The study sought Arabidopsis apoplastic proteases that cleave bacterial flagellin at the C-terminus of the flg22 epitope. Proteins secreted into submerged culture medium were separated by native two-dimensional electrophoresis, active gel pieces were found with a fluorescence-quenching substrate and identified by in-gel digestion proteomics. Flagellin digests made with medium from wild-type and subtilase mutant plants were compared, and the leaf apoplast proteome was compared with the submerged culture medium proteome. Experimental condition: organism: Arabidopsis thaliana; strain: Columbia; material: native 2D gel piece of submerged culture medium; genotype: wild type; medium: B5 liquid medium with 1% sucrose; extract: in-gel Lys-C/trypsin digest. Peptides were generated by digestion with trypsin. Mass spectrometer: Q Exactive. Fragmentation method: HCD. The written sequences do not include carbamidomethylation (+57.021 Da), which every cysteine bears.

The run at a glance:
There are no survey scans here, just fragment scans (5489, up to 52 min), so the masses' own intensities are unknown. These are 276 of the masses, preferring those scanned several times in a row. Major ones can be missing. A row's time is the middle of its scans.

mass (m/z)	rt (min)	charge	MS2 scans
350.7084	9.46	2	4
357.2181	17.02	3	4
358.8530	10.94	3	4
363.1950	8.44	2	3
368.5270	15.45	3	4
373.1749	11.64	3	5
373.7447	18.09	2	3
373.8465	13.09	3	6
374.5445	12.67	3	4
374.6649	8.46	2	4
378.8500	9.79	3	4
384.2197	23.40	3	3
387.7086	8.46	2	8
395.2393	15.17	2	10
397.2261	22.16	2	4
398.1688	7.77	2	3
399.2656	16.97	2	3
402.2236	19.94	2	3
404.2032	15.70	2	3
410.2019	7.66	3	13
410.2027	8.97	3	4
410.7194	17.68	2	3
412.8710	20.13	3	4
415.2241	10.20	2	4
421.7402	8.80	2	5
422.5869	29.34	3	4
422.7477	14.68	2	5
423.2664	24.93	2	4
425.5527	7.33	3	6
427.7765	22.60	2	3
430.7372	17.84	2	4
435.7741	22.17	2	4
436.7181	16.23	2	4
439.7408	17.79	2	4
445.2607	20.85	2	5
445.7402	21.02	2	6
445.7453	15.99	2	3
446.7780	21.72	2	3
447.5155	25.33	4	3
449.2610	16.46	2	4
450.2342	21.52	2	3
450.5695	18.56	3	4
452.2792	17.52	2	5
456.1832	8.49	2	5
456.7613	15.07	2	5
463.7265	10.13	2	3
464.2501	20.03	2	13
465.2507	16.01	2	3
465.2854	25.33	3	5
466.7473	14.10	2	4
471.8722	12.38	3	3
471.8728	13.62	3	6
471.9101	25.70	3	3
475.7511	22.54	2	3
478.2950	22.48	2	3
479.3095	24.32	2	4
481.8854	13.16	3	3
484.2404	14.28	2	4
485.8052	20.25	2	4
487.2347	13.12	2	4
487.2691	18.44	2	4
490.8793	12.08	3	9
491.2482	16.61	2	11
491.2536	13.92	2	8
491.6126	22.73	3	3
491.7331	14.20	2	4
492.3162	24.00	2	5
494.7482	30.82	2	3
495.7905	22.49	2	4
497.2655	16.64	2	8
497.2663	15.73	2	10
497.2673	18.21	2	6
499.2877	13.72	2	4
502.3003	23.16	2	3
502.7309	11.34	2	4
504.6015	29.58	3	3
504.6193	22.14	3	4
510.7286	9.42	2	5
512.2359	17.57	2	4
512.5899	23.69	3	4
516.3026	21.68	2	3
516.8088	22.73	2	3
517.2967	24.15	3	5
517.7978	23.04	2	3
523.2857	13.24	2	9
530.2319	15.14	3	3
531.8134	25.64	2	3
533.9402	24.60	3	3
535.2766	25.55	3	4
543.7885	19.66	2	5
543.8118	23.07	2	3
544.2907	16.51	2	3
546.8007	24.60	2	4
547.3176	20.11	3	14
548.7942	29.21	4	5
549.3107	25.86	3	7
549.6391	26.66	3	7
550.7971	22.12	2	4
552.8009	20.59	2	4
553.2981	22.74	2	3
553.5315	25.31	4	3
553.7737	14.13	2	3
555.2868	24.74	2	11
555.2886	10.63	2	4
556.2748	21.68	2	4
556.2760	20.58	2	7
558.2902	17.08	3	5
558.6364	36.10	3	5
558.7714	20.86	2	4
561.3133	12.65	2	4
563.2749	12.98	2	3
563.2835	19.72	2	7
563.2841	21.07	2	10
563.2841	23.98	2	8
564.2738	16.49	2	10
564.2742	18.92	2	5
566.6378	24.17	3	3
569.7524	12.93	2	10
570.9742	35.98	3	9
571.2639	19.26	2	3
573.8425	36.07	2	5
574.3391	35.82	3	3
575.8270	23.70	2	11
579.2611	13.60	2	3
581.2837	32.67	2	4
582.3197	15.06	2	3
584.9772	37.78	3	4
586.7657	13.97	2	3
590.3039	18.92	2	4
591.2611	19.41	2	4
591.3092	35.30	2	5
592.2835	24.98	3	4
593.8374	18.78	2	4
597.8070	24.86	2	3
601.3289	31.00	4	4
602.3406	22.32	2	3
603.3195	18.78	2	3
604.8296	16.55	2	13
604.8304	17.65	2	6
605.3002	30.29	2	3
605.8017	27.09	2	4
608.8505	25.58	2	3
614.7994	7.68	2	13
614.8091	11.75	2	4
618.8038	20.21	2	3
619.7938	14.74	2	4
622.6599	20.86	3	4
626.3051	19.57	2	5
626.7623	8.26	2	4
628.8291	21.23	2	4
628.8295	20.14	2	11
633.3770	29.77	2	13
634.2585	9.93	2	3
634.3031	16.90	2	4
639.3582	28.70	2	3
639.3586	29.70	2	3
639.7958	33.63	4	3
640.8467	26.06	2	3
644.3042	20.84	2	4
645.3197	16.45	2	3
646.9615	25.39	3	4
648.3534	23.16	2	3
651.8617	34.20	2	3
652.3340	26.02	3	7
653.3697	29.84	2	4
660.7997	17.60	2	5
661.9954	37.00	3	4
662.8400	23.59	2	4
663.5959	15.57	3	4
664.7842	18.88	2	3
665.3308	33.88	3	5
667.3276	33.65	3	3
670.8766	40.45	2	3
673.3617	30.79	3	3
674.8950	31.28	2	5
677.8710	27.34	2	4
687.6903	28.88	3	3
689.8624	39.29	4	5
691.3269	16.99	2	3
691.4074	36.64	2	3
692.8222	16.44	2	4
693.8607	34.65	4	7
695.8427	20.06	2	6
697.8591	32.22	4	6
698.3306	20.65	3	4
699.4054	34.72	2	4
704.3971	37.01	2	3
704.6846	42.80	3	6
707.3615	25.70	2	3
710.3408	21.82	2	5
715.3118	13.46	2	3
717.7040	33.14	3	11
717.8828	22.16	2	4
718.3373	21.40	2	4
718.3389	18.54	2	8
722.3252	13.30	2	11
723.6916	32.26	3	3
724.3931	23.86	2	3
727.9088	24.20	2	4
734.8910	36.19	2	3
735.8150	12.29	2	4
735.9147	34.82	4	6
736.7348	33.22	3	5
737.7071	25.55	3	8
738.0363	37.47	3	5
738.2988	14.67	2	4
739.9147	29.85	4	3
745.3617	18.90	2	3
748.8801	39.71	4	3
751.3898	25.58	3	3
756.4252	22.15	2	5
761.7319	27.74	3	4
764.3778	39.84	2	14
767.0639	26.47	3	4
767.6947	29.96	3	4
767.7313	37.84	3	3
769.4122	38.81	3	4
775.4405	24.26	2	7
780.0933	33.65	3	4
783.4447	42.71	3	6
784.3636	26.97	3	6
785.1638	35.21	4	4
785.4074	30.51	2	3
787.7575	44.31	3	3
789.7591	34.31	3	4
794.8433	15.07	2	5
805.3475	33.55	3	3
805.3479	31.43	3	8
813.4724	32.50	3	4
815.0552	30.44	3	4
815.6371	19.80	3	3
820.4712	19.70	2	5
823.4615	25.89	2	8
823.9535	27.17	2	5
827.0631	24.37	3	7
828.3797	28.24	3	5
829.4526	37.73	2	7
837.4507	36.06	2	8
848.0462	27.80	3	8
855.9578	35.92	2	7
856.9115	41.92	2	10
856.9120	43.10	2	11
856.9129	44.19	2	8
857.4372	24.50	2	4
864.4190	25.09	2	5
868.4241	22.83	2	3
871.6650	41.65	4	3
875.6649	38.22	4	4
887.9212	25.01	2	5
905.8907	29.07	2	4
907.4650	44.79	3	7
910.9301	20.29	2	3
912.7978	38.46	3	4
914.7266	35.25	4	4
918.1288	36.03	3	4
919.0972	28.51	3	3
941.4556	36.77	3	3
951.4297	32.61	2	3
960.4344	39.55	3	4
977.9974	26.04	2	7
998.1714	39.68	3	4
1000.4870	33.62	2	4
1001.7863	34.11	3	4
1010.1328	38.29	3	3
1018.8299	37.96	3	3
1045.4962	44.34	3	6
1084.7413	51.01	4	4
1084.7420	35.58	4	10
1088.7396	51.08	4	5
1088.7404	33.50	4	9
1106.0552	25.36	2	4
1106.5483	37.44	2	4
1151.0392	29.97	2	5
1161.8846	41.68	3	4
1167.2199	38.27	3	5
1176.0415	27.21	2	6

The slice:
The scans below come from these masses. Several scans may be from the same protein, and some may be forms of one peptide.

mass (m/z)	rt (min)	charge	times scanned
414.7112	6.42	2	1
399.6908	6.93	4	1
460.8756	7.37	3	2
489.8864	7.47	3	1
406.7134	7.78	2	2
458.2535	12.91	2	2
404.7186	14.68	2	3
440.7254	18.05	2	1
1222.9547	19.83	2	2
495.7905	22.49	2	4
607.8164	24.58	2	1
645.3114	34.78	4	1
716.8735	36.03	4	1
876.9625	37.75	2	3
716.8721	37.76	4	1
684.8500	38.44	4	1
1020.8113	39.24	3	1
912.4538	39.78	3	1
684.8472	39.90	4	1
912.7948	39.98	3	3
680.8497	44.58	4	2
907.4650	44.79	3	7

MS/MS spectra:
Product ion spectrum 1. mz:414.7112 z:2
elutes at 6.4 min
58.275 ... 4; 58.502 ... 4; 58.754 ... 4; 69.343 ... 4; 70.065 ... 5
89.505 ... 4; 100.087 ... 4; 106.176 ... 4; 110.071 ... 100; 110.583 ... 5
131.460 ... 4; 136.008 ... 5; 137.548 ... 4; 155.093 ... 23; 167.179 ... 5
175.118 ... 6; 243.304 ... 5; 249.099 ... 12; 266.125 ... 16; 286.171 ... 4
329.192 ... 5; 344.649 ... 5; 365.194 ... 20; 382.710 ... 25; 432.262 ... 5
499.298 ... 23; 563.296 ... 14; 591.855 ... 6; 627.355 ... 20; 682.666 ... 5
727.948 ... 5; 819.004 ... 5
Identified fragments:
175.118,y1
563.296,y5
266.125,b2
329.192,y3-CH4SO
499.298,y5-CH4SO
627.355,y6-CH4SO
249.099,b2-NH3
382.710,p-CH4SO++
110.071,immonium H
First choice: HQAVAM[+15.9949]R - likely

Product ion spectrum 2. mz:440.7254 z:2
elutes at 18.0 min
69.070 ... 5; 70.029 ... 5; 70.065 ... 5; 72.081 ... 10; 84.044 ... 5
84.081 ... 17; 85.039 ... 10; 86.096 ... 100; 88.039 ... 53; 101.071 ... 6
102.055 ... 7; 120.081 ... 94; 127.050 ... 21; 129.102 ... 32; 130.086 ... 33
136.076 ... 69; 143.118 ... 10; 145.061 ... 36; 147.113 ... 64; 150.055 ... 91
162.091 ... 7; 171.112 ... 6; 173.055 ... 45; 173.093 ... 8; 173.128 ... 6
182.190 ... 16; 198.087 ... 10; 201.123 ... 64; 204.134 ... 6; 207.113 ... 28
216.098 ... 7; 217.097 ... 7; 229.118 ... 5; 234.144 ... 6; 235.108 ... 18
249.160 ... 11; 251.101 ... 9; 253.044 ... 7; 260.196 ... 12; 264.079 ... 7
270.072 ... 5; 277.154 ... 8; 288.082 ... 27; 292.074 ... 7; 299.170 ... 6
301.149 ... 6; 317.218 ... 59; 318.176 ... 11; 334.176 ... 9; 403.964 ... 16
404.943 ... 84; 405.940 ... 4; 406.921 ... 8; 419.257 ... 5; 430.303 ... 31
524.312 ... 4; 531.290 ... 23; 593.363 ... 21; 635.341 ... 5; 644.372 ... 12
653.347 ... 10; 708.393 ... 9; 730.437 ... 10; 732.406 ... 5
Identified fragments:
147.113,y1
260.196,y2
317.218,y3
430.303,y4
593.363,y5
708.393,y6
173.055,b2
288.082,b3
129.102,y1-H2O
130.086,y1-NH3
270.072,b3-H2O
88.039,a1
145.061,a2
143.118,internal-IG-CO
171.112,internal-IG
249.160,internal-YI-CO
277.154,internal-YI
334.176,internal-YIG
84.081,immonium K-NH3
86.096,immonium L/I
136.076,immonium Y
First choice: DGDYIGIK - near certain

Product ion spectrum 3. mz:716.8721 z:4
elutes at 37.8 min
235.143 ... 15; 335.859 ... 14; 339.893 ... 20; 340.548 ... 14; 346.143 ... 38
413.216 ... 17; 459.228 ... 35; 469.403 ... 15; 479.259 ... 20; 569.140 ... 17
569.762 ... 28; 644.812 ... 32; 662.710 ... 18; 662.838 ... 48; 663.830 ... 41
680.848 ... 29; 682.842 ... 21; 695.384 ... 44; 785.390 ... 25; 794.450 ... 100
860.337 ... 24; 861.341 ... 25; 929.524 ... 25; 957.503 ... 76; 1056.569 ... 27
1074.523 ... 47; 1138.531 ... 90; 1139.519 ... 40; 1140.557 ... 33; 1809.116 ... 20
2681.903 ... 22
Identified fragments:
1138.531,y9
569.762,y9++
682.842,y11++
695.384,b6
794.450,b7
957.503,b8
479.259,b8++
1056.569,b9
1074.523,y9-CH4SO
346.143,internal-VDM
459.228,internal-DMVL
First choice: QERPLAVYVVDMVLLPEEM[+15.9949]FGERK - very likely

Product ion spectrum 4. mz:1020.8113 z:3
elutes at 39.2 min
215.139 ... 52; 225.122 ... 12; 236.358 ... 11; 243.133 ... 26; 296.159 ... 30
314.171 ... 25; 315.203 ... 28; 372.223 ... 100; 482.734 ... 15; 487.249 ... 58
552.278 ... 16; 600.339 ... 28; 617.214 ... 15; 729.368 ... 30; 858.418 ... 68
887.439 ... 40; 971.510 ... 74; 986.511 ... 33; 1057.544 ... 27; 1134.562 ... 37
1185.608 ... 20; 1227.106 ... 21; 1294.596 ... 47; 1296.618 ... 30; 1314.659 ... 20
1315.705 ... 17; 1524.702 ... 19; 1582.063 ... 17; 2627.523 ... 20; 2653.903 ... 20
Identified fragments:
315.203,y3
372.223,y4
487.249,y5
600.339,y6
729.368,y7
858.418,y8
971.510,y9
1134.562,y10
1294.596,y11
243.133,b2
314.171,b3
887.439,b8
986.511,b9
1057.544,b10
1185.608,b11
1314.659,b12
1524.702,y13-CH4SO
225.122,b2-H2O
296.159,b3-H2O
1296.618,b12-H2O
215.139,a2
First choice: EIAAFFAHVAQETGFM[+15.9949]CYIEEIDGPAK - near certain

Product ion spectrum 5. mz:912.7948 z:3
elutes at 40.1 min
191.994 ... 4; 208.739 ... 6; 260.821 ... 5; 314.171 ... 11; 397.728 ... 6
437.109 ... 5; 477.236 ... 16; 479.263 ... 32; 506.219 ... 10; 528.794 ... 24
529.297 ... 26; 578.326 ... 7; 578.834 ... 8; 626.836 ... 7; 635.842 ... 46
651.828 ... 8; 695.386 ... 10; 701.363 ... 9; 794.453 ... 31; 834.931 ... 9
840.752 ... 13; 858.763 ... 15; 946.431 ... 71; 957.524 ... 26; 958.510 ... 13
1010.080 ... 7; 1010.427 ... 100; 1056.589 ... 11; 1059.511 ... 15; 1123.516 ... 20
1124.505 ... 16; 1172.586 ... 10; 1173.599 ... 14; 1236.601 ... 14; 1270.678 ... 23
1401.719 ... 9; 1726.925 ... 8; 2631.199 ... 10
Relative to scan 3, the neutral mass is about 128.10 Da lighter. Recurring here: scan 3's b6, b7, b8, b8++ and b9. Shifted by that mass: that scan's y9 to 1010.427 (y8 here).
Identified fragments:
1010.427,y8
1123.516,y9
1236.601,y10
695.386,b6
794.453,b7
397.728,b7++
957.524,b8
479.263,b8++
1056.589,b9
528.794,b9++
578.326,b10++
1270.678,b11
635.842,b11++
1401.719,b12
701.363,b12++
1726.925,b15
946.431,y8-CH4SO
1059.511,y9-CH4SO
626.836,b11-H2O++
314.171,internal-VVD
477.236,internal-YVVD
529.297,b9++ isotope
First choice: QERPLAVYVVDMVLLPEEM[+15.9949]FGER - very likely

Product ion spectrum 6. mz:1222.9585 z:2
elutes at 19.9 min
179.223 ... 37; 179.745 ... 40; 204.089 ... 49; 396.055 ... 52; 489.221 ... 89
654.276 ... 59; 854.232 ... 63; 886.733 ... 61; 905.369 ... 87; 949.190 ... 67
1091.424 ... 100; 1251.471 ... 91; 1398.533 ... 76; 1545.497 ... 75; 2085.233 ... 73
Identified fragments:
489.221,y4
905.369,y8
1091.424,y10
1251.471,y11
1398.533,y12
First choice: YGYCGTTDEFCGEGCQAGPCR - very likely

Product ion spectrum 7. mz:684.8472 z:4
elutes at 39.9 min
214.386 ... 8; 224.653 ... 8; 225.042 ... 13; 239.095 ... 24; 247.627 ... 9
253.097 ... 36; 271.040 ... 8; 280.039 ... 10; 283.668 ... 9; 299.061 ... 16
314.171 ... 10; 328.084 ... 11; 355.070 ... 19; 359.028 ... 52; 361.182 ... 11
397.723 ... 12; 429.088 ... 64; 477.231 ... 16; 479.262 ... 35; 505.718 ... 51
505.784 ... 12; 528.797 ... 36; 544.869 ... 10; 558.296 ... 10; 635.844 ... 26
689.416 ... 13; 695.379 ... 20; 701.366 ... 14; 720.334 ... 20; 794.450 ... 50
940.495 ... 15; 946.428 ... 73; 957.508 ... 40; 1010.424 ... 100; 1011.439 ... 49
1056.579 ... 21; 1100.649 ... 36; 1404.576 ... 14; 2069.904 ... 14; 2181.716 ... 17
The same neutral mass as scan 5, in a different charge state and at about the same time. Shared peaks include scan 5's b7++, b8, b8++, b9, b9++, b11++, b12++ and y8.
Identified fragments:
361.182,y3
1010.424,y8
505.718,y8++
695.379,b6
794.450,b7
397.723,b7++
957.508,b8
479.262,b8++
1056.579,b9
528.797,b9++
635.844,b11++
701.366,b12++
720.334,y6-CH4SO
946.428,y8-CH4SO
940.495,b8-NH3
314.171,internal-VVD
477.231,internal-YVVD
First choice: QERPLAVYVVDMVLLPEEM[+15.9949]FGER - very likely

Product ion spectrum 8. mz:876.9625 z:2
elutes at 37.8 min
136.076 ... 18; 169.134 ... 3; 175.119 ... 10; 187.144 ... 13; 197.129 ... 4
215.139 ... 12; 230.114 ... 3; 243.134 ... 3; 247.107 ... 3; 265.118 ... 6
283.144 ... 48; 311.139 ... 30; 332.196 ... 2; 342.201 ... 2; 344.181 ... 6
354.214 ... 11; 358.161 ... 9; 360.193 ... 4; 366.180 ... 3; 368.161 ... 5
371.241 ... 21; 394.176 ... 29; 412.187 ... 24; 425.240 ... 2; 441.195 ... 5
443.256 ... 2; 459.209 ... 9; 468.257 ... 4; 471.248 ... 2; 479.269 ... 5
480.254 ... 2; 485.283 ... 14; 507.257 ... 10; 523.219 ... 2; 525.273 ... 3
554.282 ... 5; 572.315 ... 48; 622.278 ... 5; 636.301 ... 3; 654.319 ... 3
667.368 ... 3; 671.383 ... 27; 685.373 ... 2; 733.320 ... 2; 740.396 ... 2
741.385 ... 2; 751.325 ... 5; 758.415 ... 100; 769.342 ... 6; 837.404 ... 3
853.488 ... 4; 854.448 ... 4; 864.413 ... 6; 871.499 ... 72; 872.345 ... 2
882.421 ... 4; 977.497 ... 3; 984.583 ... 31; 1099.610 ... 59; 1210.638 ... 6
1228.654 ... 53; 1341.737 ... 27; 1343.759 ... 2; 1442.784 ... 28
Identified fragments:
175.119,y1
371.241,y3
485.283,y4
572.315,y5
671.383,y6
758.415,y7
871.499,y8
984.583,y9
1099.610,y10
1228.654,y11
1341.737,y12
1442.784,y13
311.139,b2
412.187,b3
525.273,b4
654.319,b5
769.342,b6
882.421,b7
354.214,y3-NH3
468.257,y4-NH3
741.385,y7-NH3
853.488,y8-H2O
1210.638,y11-H2O
394.176,b3-H2O
507.257,b4-H2O
636.301,b5-H2O
751.325,b6-H2O
864.413,b7-H2O
977.497,b8-H2O
283.144,a2
169.134,internal-PV-CO
187.144,internal-TL-CO
197.129,internal-PV
215.139,internal-TL
243.134,internal-LE
247.107,internal-YT-H2O
265.118,internal-YT
342.201,internal-DLL
344.181,internal-TLE
358.161,internal-LED
459.209,internal-TLED
471.248,internal-LEDL
136.076,immonium Y
First choice: FYTLEDLLSVSNPVR - near certain

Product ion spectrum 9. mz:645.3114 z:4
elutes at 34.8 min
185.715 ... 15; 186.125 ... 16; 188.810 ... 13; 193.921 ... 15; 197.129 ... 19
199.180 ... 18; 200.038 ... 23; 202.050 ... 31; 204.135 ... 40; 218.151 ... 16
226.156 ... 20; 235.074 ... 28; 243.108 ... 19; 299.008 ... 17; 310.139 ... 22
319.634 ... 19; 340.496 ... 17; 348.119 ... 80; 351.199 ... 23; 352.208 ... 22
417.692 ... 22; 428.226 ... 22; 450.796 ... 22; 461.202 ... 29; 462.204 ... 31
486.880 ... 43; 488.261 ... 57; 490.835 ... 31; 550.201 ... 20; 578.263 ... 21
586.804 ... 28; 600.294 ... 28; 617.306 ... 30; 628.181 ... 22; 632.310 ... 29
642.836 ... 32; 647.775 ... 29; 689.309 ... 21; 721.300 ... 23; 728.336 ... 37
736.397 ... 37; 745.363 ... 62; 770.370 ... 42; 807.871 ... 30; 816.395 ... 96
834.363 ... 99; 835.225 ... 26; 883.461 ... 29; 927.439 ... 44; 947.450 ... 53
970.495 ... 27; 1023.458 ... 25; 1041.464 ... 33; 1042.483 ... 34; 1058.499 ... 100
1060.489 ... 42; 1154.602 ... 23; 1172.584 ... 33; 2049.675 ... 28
Identified fragments: no assignments
First choice: unassigned

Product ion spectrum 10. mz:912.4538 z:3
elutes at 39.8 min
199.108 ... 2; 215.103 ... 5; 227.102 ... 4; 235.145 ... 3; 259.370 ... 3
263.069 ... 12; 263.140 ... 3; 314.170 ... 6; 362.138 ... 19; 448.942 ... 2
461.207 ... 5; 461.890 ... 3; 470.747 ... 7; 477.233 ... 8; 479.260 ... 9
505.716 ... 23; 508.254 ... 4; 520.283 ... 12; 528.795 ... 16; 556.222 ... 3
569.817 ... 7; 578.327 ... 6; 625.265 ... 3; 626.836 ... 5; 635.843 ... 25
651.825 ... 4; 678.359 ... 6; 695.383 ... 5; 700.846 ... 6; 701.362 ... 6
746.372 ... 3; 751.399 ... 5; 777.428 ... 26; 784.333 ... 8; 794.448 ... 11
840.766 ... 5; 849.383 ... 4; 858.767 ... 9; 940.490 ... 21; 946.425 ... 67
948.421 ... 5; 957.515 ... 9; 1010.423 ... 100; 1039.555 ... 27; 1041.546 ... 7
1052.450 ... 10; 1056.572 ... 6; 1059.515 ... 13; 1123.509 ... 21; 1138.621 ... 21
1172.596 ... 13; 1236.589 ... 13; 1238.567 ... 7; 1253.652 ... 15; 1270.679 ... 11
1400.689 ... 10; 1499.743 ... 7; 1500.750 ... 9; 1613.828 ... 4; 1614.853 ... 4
Relative to scan 7, the neutral mass is about 1.02 Da lighter. Recurring here: that scan's y8 and y8++. Moved by the same mass, divided by the ion's charge: that scan's b12++ to 700.846.
Identified fragments:
508.254,y4
784.333,y6
1010.423,y8
505.716,y8++
1123.509,y9
1236.589,y10
678.359,b6
777.428,b7
940.490,b8
470.747,b8++
1039.555,b9
520.283,b9++
1138.621,b10
569.817,b10++
1253.652,b11
1400.689,b12
700.846,b12++
1499.743,b13
946.425,y8-CH4SO
1059.515,y9-CH4SO
1172.596,y10-CH4SO
199.108,internal-PE-CO
215.103,internal-VD
227.102,internal-PE
235.145,internal-VY-CO
263.069,internal-DM[+15.9949]
263.140,internal-VY
314.170,internal-VVD
362.138,internal-VDM[+15.9949]
461.207,internal-VVDM[+15.9949]
477.233,internal-YVVD
1500.750,b13 isotope
First choice: [-17.0265]-QERPLAVYVVDM[+15.9949]VLLPEEM[+15.9949]FGER - near certain

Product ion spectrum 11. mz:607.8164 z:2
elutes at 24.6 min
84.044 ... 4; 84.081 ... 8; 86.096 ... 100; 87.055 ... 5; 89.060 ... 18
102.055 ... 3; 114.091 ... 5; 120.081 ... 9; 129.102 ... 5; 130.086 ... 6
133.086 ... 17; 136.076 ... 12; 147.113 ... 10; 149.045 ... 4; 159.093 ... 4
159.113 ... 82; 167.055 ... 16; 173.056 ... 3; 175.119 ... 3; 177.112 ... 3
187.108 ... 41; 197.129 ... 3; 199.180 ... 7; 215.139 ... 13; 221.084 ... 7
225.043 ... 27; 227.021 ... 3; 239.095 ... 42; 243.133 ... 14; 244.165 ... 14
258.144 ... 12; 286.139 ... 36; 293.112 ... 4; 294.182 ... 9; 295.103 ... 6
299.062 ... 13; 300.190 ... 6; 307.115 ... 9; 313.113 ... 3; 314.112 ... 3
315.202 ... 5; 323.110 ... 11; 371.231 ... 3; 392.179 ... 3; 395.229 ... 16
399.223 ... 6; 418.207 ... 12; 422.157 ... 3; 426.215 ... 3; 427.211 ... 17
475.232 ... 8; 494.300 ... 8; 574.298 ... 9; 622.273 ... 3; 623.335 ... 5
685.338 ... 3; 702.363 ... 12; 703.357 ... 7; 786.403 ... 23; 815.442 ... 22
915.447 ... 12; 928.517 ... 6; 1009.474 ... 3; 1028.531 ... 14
Identified fragments:
147.113,y1
294.182,y2
395.229,y3
494.300,y4
623.335,y5
786.403,y6
915.447,y7
1028.531,y8
187.108,b2
300.190,b3
129.102,y1-H2O
130.086,y1-NH3
159.113,a2
215.139,internal-LE-CO
243.133,internal-LE
293.112,internal-EY
392.179,internal-YEV
422.157,internal-EYE
84.044,immonium E-H2O
84.081,immonium K-NH3
86.096,immonium L/I
102.055,immonium E
120.081,immonium F
136.076,immonium Y
First choice: SVLEYEVTFK - near certain
Further peaks fit a co-eluting peptide: DGLILQVCAPK/2 at m/z 607.33, with b2 173.056, y2 244.165, b3 286.139, y3 315.202, b4 399.223, y4 475.232, y5 574.298, y6 702.363, y7 815.442

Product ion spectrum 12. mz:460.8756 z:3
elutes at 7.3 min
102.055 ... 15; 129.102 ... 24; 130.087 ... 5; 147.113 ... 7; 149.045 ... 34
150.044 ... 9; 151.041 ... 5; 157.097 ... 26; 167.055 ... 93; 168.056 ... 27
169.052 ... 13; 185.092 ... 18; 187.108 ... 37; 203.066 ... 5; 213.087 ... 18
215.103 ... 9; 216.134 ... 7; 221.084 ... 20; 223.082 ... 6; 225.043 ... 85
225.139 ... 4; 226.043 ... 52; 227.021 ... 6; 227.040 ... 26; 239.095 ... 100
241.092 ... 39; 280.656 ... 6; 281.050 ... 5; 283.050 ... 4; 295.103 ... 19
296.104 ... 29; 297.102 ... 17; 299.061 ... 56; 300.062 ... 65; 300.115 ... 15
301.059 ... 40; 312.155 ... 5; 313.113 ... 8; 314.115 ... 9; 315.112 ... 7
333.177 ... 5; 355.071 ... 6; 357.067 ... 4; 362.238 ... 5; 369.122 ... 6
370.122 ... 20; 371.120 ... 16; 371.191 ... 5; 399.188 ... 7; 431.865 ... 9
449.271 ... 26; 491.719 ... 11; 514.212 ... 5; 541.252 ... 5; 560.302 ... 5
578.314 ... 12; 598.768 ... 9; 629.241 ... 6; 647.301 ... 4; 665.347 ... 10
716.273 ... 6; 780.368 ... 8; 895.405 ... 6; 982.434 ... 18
Identified fragments:
147.113,y1
362.238,y3
449.271,y4
225.139,y4++
578.314,y5
665.347,y6
333.177,y6++
780.368,y7
895.405,y8
982.434,y9
491.719,y9++
541.252,y10++
598.768,y11++
431.865,y12+++
185.092,b2
300.115,b3
399.188,b4
716.273,b7
129.102,y1-H2O
130.087,y1-NH3
216.134,y4-H2O++
560.302,y5-H2O
280.656,y5-H2O++
157.097,a2
371.191,a4
102.055,immonium E
First choice: SPDVSDDSESSKK - near certain

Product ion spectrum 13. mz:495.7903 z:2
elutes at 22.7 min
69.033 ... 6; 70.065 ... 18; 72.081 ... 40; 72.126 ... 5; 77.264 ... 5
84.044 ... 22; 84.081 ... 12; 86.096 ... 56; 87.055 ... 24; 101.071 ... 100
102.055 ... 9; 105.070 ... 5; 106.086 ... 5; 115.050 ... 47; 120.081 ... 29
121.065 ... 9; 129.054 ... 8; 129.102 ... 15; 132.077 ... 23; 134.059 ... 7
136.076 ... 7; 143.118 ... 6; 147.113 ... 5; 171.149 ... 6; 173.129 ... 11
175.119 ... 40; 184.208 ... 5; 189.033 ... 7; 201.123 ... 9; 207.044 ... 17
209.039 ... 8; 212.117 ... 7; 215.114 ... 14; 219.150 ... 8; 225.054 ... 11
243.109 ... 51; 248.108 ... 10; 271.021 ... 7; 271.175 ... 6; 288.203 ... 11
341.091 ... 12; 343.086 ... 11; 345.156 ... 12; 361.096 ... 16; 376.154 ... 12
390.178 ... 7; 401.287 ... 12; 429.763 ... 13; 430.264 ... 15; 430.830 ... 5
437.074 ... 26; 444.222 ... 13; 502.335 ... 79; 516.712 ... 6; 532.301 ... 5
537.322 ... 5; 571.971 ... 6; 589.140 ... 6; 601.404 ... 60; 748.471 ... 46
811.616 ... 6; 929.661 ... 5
Identified fragments:
175.119,y1
288.203,y2
401.287,y3
502.335,y4
601.404,y5
748.471,y6
115.050,b2
243.109,b3
390.178,b4
271.175,y2-NH3
429.763,y7-H2O++
87.055,a2
215.114,a3
173.129,internal-VT-CO
201.123,internal-VT
72.081,immonium V
84.044,immonium Q-NH3
86.096,immonium L/I
101.071,immonium Q
120.081,immonium F
First choice: GGQFVTLIR - near certain

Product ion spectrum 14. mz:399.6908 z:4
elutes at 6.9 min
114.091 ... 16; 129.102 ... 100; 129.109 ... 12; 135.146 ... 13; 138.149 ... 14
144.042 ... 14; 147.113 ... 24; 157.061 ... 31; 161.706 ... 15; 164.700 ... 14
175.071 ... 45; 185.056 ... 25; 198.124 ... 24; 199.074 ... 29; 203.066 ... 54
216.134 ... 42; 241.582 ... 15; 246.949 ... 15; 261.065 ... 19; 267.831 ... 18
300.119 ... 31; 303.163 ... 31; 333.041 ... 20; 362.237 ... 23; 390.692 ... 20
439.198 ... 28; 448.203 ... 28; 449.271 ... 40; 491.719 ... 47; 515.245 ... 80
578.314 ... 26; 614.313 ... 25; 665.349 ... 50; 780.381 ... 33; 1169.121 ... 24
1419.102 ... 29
Relative to scan 12, this peptide measures about 215.13 Da heavier. Recurring here: scan 12's y1, y3, y4, y5, y6, y7 and y9++. Moved by the same mass: that scan's b3 to 515.245 (b5 here), b4 to 614.313 (b6 here).
Identified fragments:
147.113,y1
362.237,y3
449.271,y4
578.314,y5
665.349,y6
780.381,y7
390.692,y7++
448.203,y8++
491.719,y9++
216.134,b2
303.163,b3
515.245,b5
614.313,b6
129.102,y1-H2O
439.198,y8-H2O++
198.124,b2-H2O
157.061,internal-SS-H2O
175.071,internal-SS
185.056,internal-SD-H2O
203.066,internal-SD
300.119,internal-SPD
First choice: SKSPDVSDDSESSKK - near certain

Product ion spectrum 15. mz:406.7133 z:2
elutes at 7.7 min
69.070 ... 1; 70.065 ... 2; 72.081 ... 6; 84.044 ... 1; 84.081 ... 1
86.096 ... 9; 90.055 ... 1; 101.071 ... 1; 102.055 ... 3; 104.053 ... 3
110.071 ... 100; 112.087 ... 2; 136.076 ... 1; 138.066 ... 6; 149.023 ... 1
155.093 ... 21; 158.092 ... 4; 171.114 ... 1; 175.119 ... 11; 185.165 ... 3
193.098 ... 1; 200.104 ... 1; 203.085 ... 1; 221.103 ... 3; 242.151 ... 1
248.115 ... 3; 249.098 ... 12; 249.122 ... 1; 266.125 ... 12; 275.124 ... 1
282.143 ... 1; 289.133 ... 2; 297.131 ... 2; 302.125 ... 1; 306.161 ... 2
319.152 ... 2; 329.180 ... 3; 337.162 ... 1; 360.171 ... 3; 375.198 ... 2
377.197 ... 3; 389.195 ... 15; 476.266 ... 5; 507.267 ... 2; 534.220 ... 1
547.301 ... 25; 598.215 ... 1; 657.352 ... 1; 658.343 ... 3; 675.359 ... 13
Identified fragments:
175.119,y1
306.161,y2
377.197,y3
476.266,y4
547.301,y5
675.359,y6
266.125,b2
337.162,b3
507.267,b5
158.092,y1-NH3
289.133,y2-NH3
360.171,y3-NH3
248.115,b2-H2O
249.098,b2-NH3
319.152,b3-H2O
171.114,internal-AV
200.104,internal-QA
203.085,internal-AM
242.151,internal-AVA
72.081,immonium V
84.044,immonium Q-NH3
101.071,immonium Q
104.053,immonium M
110.071,immonium H
112.087,immonium R-NH3
First choice: HQAVAMR - near certain

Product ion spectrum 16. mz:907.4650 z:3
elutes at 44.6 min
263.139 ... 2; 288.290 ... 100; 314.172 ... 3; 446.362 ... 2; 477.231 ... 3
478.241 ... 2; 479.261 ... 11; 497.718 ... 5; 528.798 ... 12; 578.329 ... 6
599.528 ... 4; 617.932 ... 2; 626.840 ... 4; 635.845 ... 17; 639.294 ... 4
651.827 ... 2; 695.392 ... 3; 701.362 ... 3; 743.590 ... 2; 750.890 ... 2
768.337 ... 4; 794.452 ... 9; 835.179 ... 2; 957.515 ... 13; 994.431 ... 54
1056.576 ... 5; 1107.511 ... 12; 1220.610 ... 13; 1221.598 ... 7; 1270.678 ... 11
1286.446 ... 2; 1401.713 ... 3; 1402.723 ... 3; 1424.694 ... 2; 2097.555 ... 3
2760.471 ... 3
Against scan 7, the neutral mass is about 15.99 Da lighter. Recurring here: scan 7's b6, b7, b8, b8++, b9, b9++, b11++ and b12++. Moved by the same mass, divided by the ion's charge: scan 7's y8 to 994.431, y8++ to 497.718.
Identified fragments:
639.294,y5
768.337,y6
994.431,y8
497.718,y8++
1107.511,y9
1220.610,y10
695.392,b6
794.452,b7
957.515,b8
479.261,b8++
1056.576,b9
528.798,b9++
578.329,b10++
1270.678,b11
635.845,b11++
1401.713,b12
701.362,b12++
750.890,b13++
651.827,y11-NH3++
626.840,b11-H2O++
263.139,internal-VY
314.172,internal-VVD
477.231,internal-YVVD
1402.723,b12 isotope
First choice: QERPLAVYVVDMVLLPEEMFGER - near certain

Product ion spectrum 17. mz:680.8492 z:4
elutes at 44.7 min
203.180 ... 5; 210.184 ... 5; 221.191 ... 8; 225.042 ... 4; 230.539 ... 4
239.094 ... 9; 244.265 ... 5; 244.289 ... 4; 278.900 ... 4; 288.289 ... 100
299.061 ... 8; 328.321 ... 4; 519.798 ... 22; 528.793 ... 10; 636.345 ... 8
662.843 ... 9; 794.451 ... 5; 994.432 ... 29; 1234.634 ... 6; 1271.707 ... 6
The same neutral mass as scan 16, in a different charge state and at about the same time. Recurring here: scan 16's b7, b9++ and y8.
Identified fragments:
994.432,y8
794.451,b7
528.793,b9++
519.798,b9-H2O++
First choice: QERPLAVYVVDMVLLPEEMFGER - toss-up

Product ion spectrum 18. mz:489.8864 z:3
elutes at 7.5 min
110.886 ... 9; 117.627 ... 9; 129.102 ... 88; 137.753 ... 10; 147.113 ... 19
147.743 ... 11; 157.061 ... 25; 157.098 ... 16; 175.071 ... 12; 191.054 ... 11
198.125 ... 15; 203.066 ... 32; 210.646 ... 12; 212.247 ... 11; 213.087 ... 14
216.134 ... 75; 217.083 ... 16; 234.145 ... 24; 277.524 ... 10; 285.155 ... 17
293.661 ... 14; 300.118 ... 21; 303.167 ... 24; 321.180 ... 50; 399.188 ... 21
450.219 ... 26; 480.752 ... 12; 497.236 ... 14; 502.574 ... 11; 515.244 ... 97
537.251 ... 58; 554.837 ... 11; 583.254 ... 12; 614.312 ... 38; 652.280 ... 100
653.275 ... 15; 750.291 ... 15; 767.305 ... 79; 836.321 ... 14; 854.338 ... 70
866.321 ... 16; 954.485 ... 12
Relative to scan 14, this peptide measures about 128.10 Da lighter. Shared peaks include that scan's b2, b3, b5, b6 and y1. Moved by the same mass: scan 14's y3 to 234.145 (y2 here), y4 to 321.180 (y3 here), y5 to 450.219 (y4 here), y6 to 537.251 (y5 here), y7 to 652.280 (y6 here).
Identified fragments:
147.113,y1
234.145,y2
321.180,y3
450.219,y4
537.251,y5
652.280,y6
767.305,y7
854.338,y8
216.134,b2
303.167,b3
515.244,b5
614.312,b6
129.102,y1-H2O
836.321,y8-H2O
198.125,b2-H2O
285.155,b3-H2O
497.236,b5-H2O
157.061,internal-SS-H2O
175.071,internal-SS
203.066,internal-SD
213.087,internal-PD
217.083,internal-SE
300.118,internal-SPD
399.188,internal-SPDV
First choice: SKSPDVSDDSESSK - near certain

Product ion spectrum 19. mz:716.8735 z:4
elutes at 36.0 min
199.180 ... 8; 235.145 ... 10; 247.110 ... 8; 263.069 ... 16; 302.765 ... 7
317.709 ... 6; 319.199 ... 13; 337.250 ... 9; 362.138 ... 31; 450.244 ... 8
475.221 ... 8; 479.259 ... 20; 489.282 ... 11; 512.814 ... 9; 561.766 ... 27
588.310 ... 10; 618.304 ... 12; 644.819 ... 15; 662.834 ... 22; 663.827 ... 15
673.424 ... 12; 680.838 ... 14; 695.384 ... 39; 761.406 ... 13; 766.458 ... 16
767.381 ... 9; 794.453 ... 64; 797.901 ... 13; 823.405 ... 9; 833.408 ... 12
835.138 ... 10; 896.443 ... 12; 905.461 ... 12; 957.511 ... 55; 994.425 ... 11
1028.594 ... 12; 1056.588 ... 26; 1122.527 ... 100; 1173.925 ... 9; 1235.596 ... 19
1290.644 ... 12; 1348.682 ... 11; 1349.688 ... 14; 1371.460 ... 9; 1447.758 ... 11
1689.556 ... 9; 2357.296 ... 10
The same precursor as scan 3, but 2 min earlier. A modification may sit on another residue here, which would move the fragments between the two sites. Recurring here: that scan's b6, b7, b8, b8++ and b9.
Identified fragments:
489.282,y4
767.381,y6
896.443,y7
1122.527,y9
561.766,y9++
1235.596,y10
618.304,y10++
1348.682,y11
450.244,y11+++
1447.758,y12
797.901,y13++
695.384,b6
794.453,b7
957.511,b8
479.259,b8++
1056.588,b9
766.458,a7
1028.594,a9
247.110,internal-M[+15.9949]V
263.069,internal-DM[+15.9949]
362.138,internal-VDM[+15.9949]
475.221,internal-DM[+15.9949]VL
1349.688,y11 isotope
First choice: QERPLAVYVVDM[+15.9949]VLLPEEMFGERK - near certain

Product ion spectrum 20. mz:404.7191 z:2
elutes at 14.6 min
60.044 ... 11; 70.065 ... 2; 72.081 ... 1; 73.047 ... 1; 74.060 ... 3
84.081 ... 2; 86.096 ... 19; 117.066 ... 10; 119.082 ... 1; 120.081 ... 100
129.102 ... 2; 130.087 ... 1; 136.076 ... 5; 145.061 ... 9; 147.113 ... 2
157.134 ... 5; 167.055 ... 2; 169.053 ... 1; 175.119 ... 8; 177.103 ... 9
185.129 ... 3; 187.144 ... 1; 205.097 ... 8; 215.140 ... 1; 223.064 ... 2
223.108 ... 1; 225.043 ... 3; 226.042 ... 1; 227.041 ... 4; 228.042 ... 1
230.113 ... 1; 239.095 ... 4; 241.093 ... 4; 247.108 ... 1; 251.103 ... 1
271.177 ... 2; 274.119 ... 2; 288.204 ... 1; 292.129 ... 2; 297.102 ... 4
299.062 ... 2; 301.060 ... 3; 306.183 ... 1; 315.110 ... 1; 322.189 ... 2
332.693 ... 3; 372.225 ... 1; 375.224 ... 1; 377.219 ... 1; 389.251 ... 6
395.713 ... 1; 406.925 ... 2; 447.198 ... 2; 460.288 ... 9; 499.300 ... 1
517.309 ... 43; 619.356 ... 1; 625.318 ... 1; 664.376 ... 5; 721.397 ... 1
Identified fragments:
175.119,y1
288.204,y2
389.251,y3
460.288,y4
517.309,y5
664.376,y6
332.693,y6++
721.397,y7
145.061,b2
292.129,b3
271.177,y2-NH3
372.225,y3-NH3
499.300,y5-H2O
274.119,b3-H2O
60.044,a1
117.066,a2
395.713,p-H2O++
177.103,internal-GF-CO
187.144,internal-TI-CO
205.097,internal-GF
215.140,internal-TI
230.113,internal-GAT
74.060,immonium T
86.096,immonium L/I
120.081,immonium F
First choice: SGFGATIR - near certain

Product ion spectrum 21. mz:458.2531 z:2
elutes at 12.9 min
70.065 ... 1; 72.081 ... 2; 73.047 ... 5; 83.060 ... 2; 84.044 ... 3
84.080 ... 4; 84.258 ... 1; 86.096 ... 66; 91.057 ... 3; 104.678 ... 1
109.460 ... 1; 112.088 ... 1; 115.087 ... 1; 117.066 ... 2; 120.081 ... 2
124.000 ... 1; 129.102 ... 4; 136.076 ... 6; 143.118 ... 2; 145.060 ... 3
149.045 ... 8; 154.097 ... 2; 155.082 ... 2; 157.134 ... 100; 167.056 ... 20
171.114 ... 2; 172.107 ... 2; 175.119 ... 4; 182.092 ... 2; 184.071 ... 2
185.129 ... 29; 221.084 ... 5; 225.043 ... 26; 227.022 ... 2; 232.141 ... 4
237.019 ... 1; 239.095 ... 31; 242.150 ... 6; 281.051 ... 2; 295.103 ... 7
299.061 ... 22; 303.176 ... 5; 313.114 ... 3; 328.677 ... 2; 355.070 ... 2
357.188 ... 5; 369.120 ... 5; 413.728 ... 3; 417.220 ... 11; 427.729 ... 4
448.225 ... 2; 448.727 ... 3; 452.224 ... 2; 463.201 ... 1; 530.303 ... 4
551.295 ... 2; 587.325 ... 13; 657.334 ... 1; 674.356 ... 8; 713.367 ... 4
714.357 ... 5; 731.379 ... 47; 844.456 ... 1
Identified fragments:
175.119,y1
232.141,y2
303.176,y3
417.220,y4
530.303,y5
587.325,y6
674.356,y7
731.379,y8
844.456,y9
185.129,b2
242.150,b3
657.334,y7-NH3
328.677,y7-H2O++
713.367,y8-H2O
714.357,y8-NH3
357.188,y8-H2O++
413.728,y9-H2O++
157.134,a2
117.066,internal-GS-CO
143.118,internal-LG-CO
145.060,internal-GS
171.114,internal-LG
86.096,immonium L/I
112.088,immonium R-NH3
First choice: ALGSGLNAGR - near certain

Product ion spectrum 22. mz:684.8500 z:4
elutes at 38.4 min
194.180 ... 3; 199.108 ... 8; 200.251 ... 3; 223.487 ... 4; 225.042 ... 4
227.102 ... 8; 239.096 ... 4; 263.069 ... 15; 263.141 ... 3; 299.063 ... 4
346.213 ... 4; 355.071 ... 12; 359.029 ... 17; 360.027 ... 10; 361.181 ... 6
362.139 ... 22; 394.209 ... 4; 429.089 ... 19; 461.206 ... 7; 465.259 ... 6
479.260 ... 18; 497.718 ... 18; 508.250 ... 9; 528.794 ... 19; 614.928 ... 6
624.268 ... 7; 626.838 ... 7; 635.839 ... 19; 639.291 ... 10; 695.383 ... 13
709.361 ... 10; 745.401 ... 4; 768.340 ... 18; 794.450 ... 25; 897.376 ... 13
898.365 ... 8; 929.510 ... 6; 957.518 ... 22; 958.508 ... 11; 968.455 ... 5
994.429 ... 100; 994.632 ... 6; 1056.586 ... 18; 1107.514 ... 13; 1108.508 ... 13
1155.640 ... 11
The same neutral mass as scan 5, at another charge, but 2 min earlier. A modification may sit on another residue here, which would move the fragments between the two sites. The peaks in common include that scan's b6, b7, b8, b8++, b9, b9++ and b11++.
Identified fragments:
361.181,y3
508.250,y4
639.291,y5
768.340,y6
897.376,y7
994.429,y8
497.718,y8++
1107.514,y9
695.383,b6
794.450,b7
957.518,b8
479.260,b8++
1056.586,b9
528.794,b9++
635.839,b11++
709.361,b12++
626.838,b11-H2O++
199.108,internal-PE-CO
227.102,internal-PE
263.069,internal-DM[+15.9949]
263.141,internal-VY
362.139,internal-VDM[+15.9949]
461.206,internal-VVDM[+15.9949]
1108.508,y9 isotope
First choice: QERPLAVYVVDM[+15.9949]VLLPEEMFGER - near certain

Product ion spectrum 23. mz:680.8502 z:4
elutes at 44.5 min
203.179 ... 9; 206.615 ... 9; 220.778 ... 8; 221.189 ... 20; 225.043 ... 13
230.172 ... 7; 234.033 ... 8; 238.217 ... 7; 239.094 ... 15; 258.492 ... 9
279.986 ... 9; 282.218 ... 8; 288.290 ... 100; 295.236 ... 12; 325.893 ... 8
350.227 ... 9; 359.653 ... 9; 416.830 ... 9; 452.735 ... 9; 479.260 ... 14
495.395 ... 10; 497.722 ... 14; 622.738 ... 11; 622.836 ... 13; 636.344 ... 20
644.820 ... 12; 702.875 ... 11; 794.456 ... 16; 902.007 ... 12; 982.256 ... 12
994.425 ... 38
Same neutral mass as scan 16, at another charge and at about the same time. The peaks in common include that scan's b7, b8++, y8 and y8++.
Identified fragments:
994.425,y8
497.722,y8++
794.456,b7
479.260,b8++
First choice: QERPLAVYVVDMVLLPEEMFGER - toss-up

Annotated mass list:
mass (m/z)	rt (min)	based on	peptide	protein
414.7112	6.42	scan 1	HQAVAM[+15.9949]R (uncertain)	PME41, if the peptide is right
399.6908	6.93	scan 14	SKSPDVSDDSESSKK	FLA13
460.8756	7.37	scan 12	SPDVSDDSESSKK	FLA13
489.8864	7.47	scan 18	SKSPDVSDDSESSK	FLA13
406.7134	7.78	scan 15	HQAVAMR	PME41
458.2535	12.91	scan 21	ALGSGLNAGR	LTP1
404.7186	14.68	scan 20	SGFGATIR	CHI
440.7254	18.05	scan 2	DGDYIGIK	PLAT1
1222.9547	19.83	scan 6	YGYCGTTDEFCGEGCQAGPCR	CHI
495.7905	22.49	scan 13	GGQFVTLIR	FLA13
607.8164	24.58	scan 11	SVLEYEVTFK	SBT1.4
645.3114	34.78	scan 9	no label	-
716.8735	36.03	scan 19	QERPLAVYVVDM[+15.9949]VLLPEEMFGERK	FLA13
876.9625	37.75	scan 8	FYTLEDLLSVSNPVR	FLA13
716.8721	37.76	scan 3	QERPLAVYVVDMVLLPEEM[+15.9949]FGERK	FLA13
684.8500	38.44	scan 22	QERPLAVYVVDM[+15.9949]VLLPEEMFGER	FLA13
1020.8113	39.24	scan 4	EIAAFFAHVAQETGFM[+15.9949]CYIEEIDGPAK	CHI
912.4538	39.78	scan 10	[-17.0265]-QERPLAVYVVDM[+15.9949]VLLPEEM[+15.9949]FGER	FLA13
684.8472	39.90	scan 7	QERPLAVYVVDMVLLPEEM[+15.9949]FGER	FLA13
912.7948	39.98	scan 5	QERPLAVYVVDMVLLPEEM[+15.9949]FGER	FLA13
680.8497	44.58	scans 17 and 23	QERPLAVYVVDMVLLPEEMFGER (uncertain)	FLA13, if the peptide is right
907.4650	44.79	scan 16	QERPLAVYVVDMVLLPEEMFGER	FLA13

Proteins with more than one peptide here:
- Scans 3, 5, 7, 8, 10, 12, 13, 14, 16, 18, 19 and 22: 7 peptides of Fasciclin-like arabinogalactan protein 13 (FLA13, Q9FFH6, Arabidopsis thaliana). These scans cover residues 44-52, 112-126, 166-189 and 199-213 of its 247 residues. Scans 17 and 23 may belong here too.
- Scans 4, 6 and 20: 3 peptides of Endochitinase CHI (CHI, O24603, Arabidopsis thaliana). These scans cover residues 45-65, 125-151 and 230-237 of its 277 residues.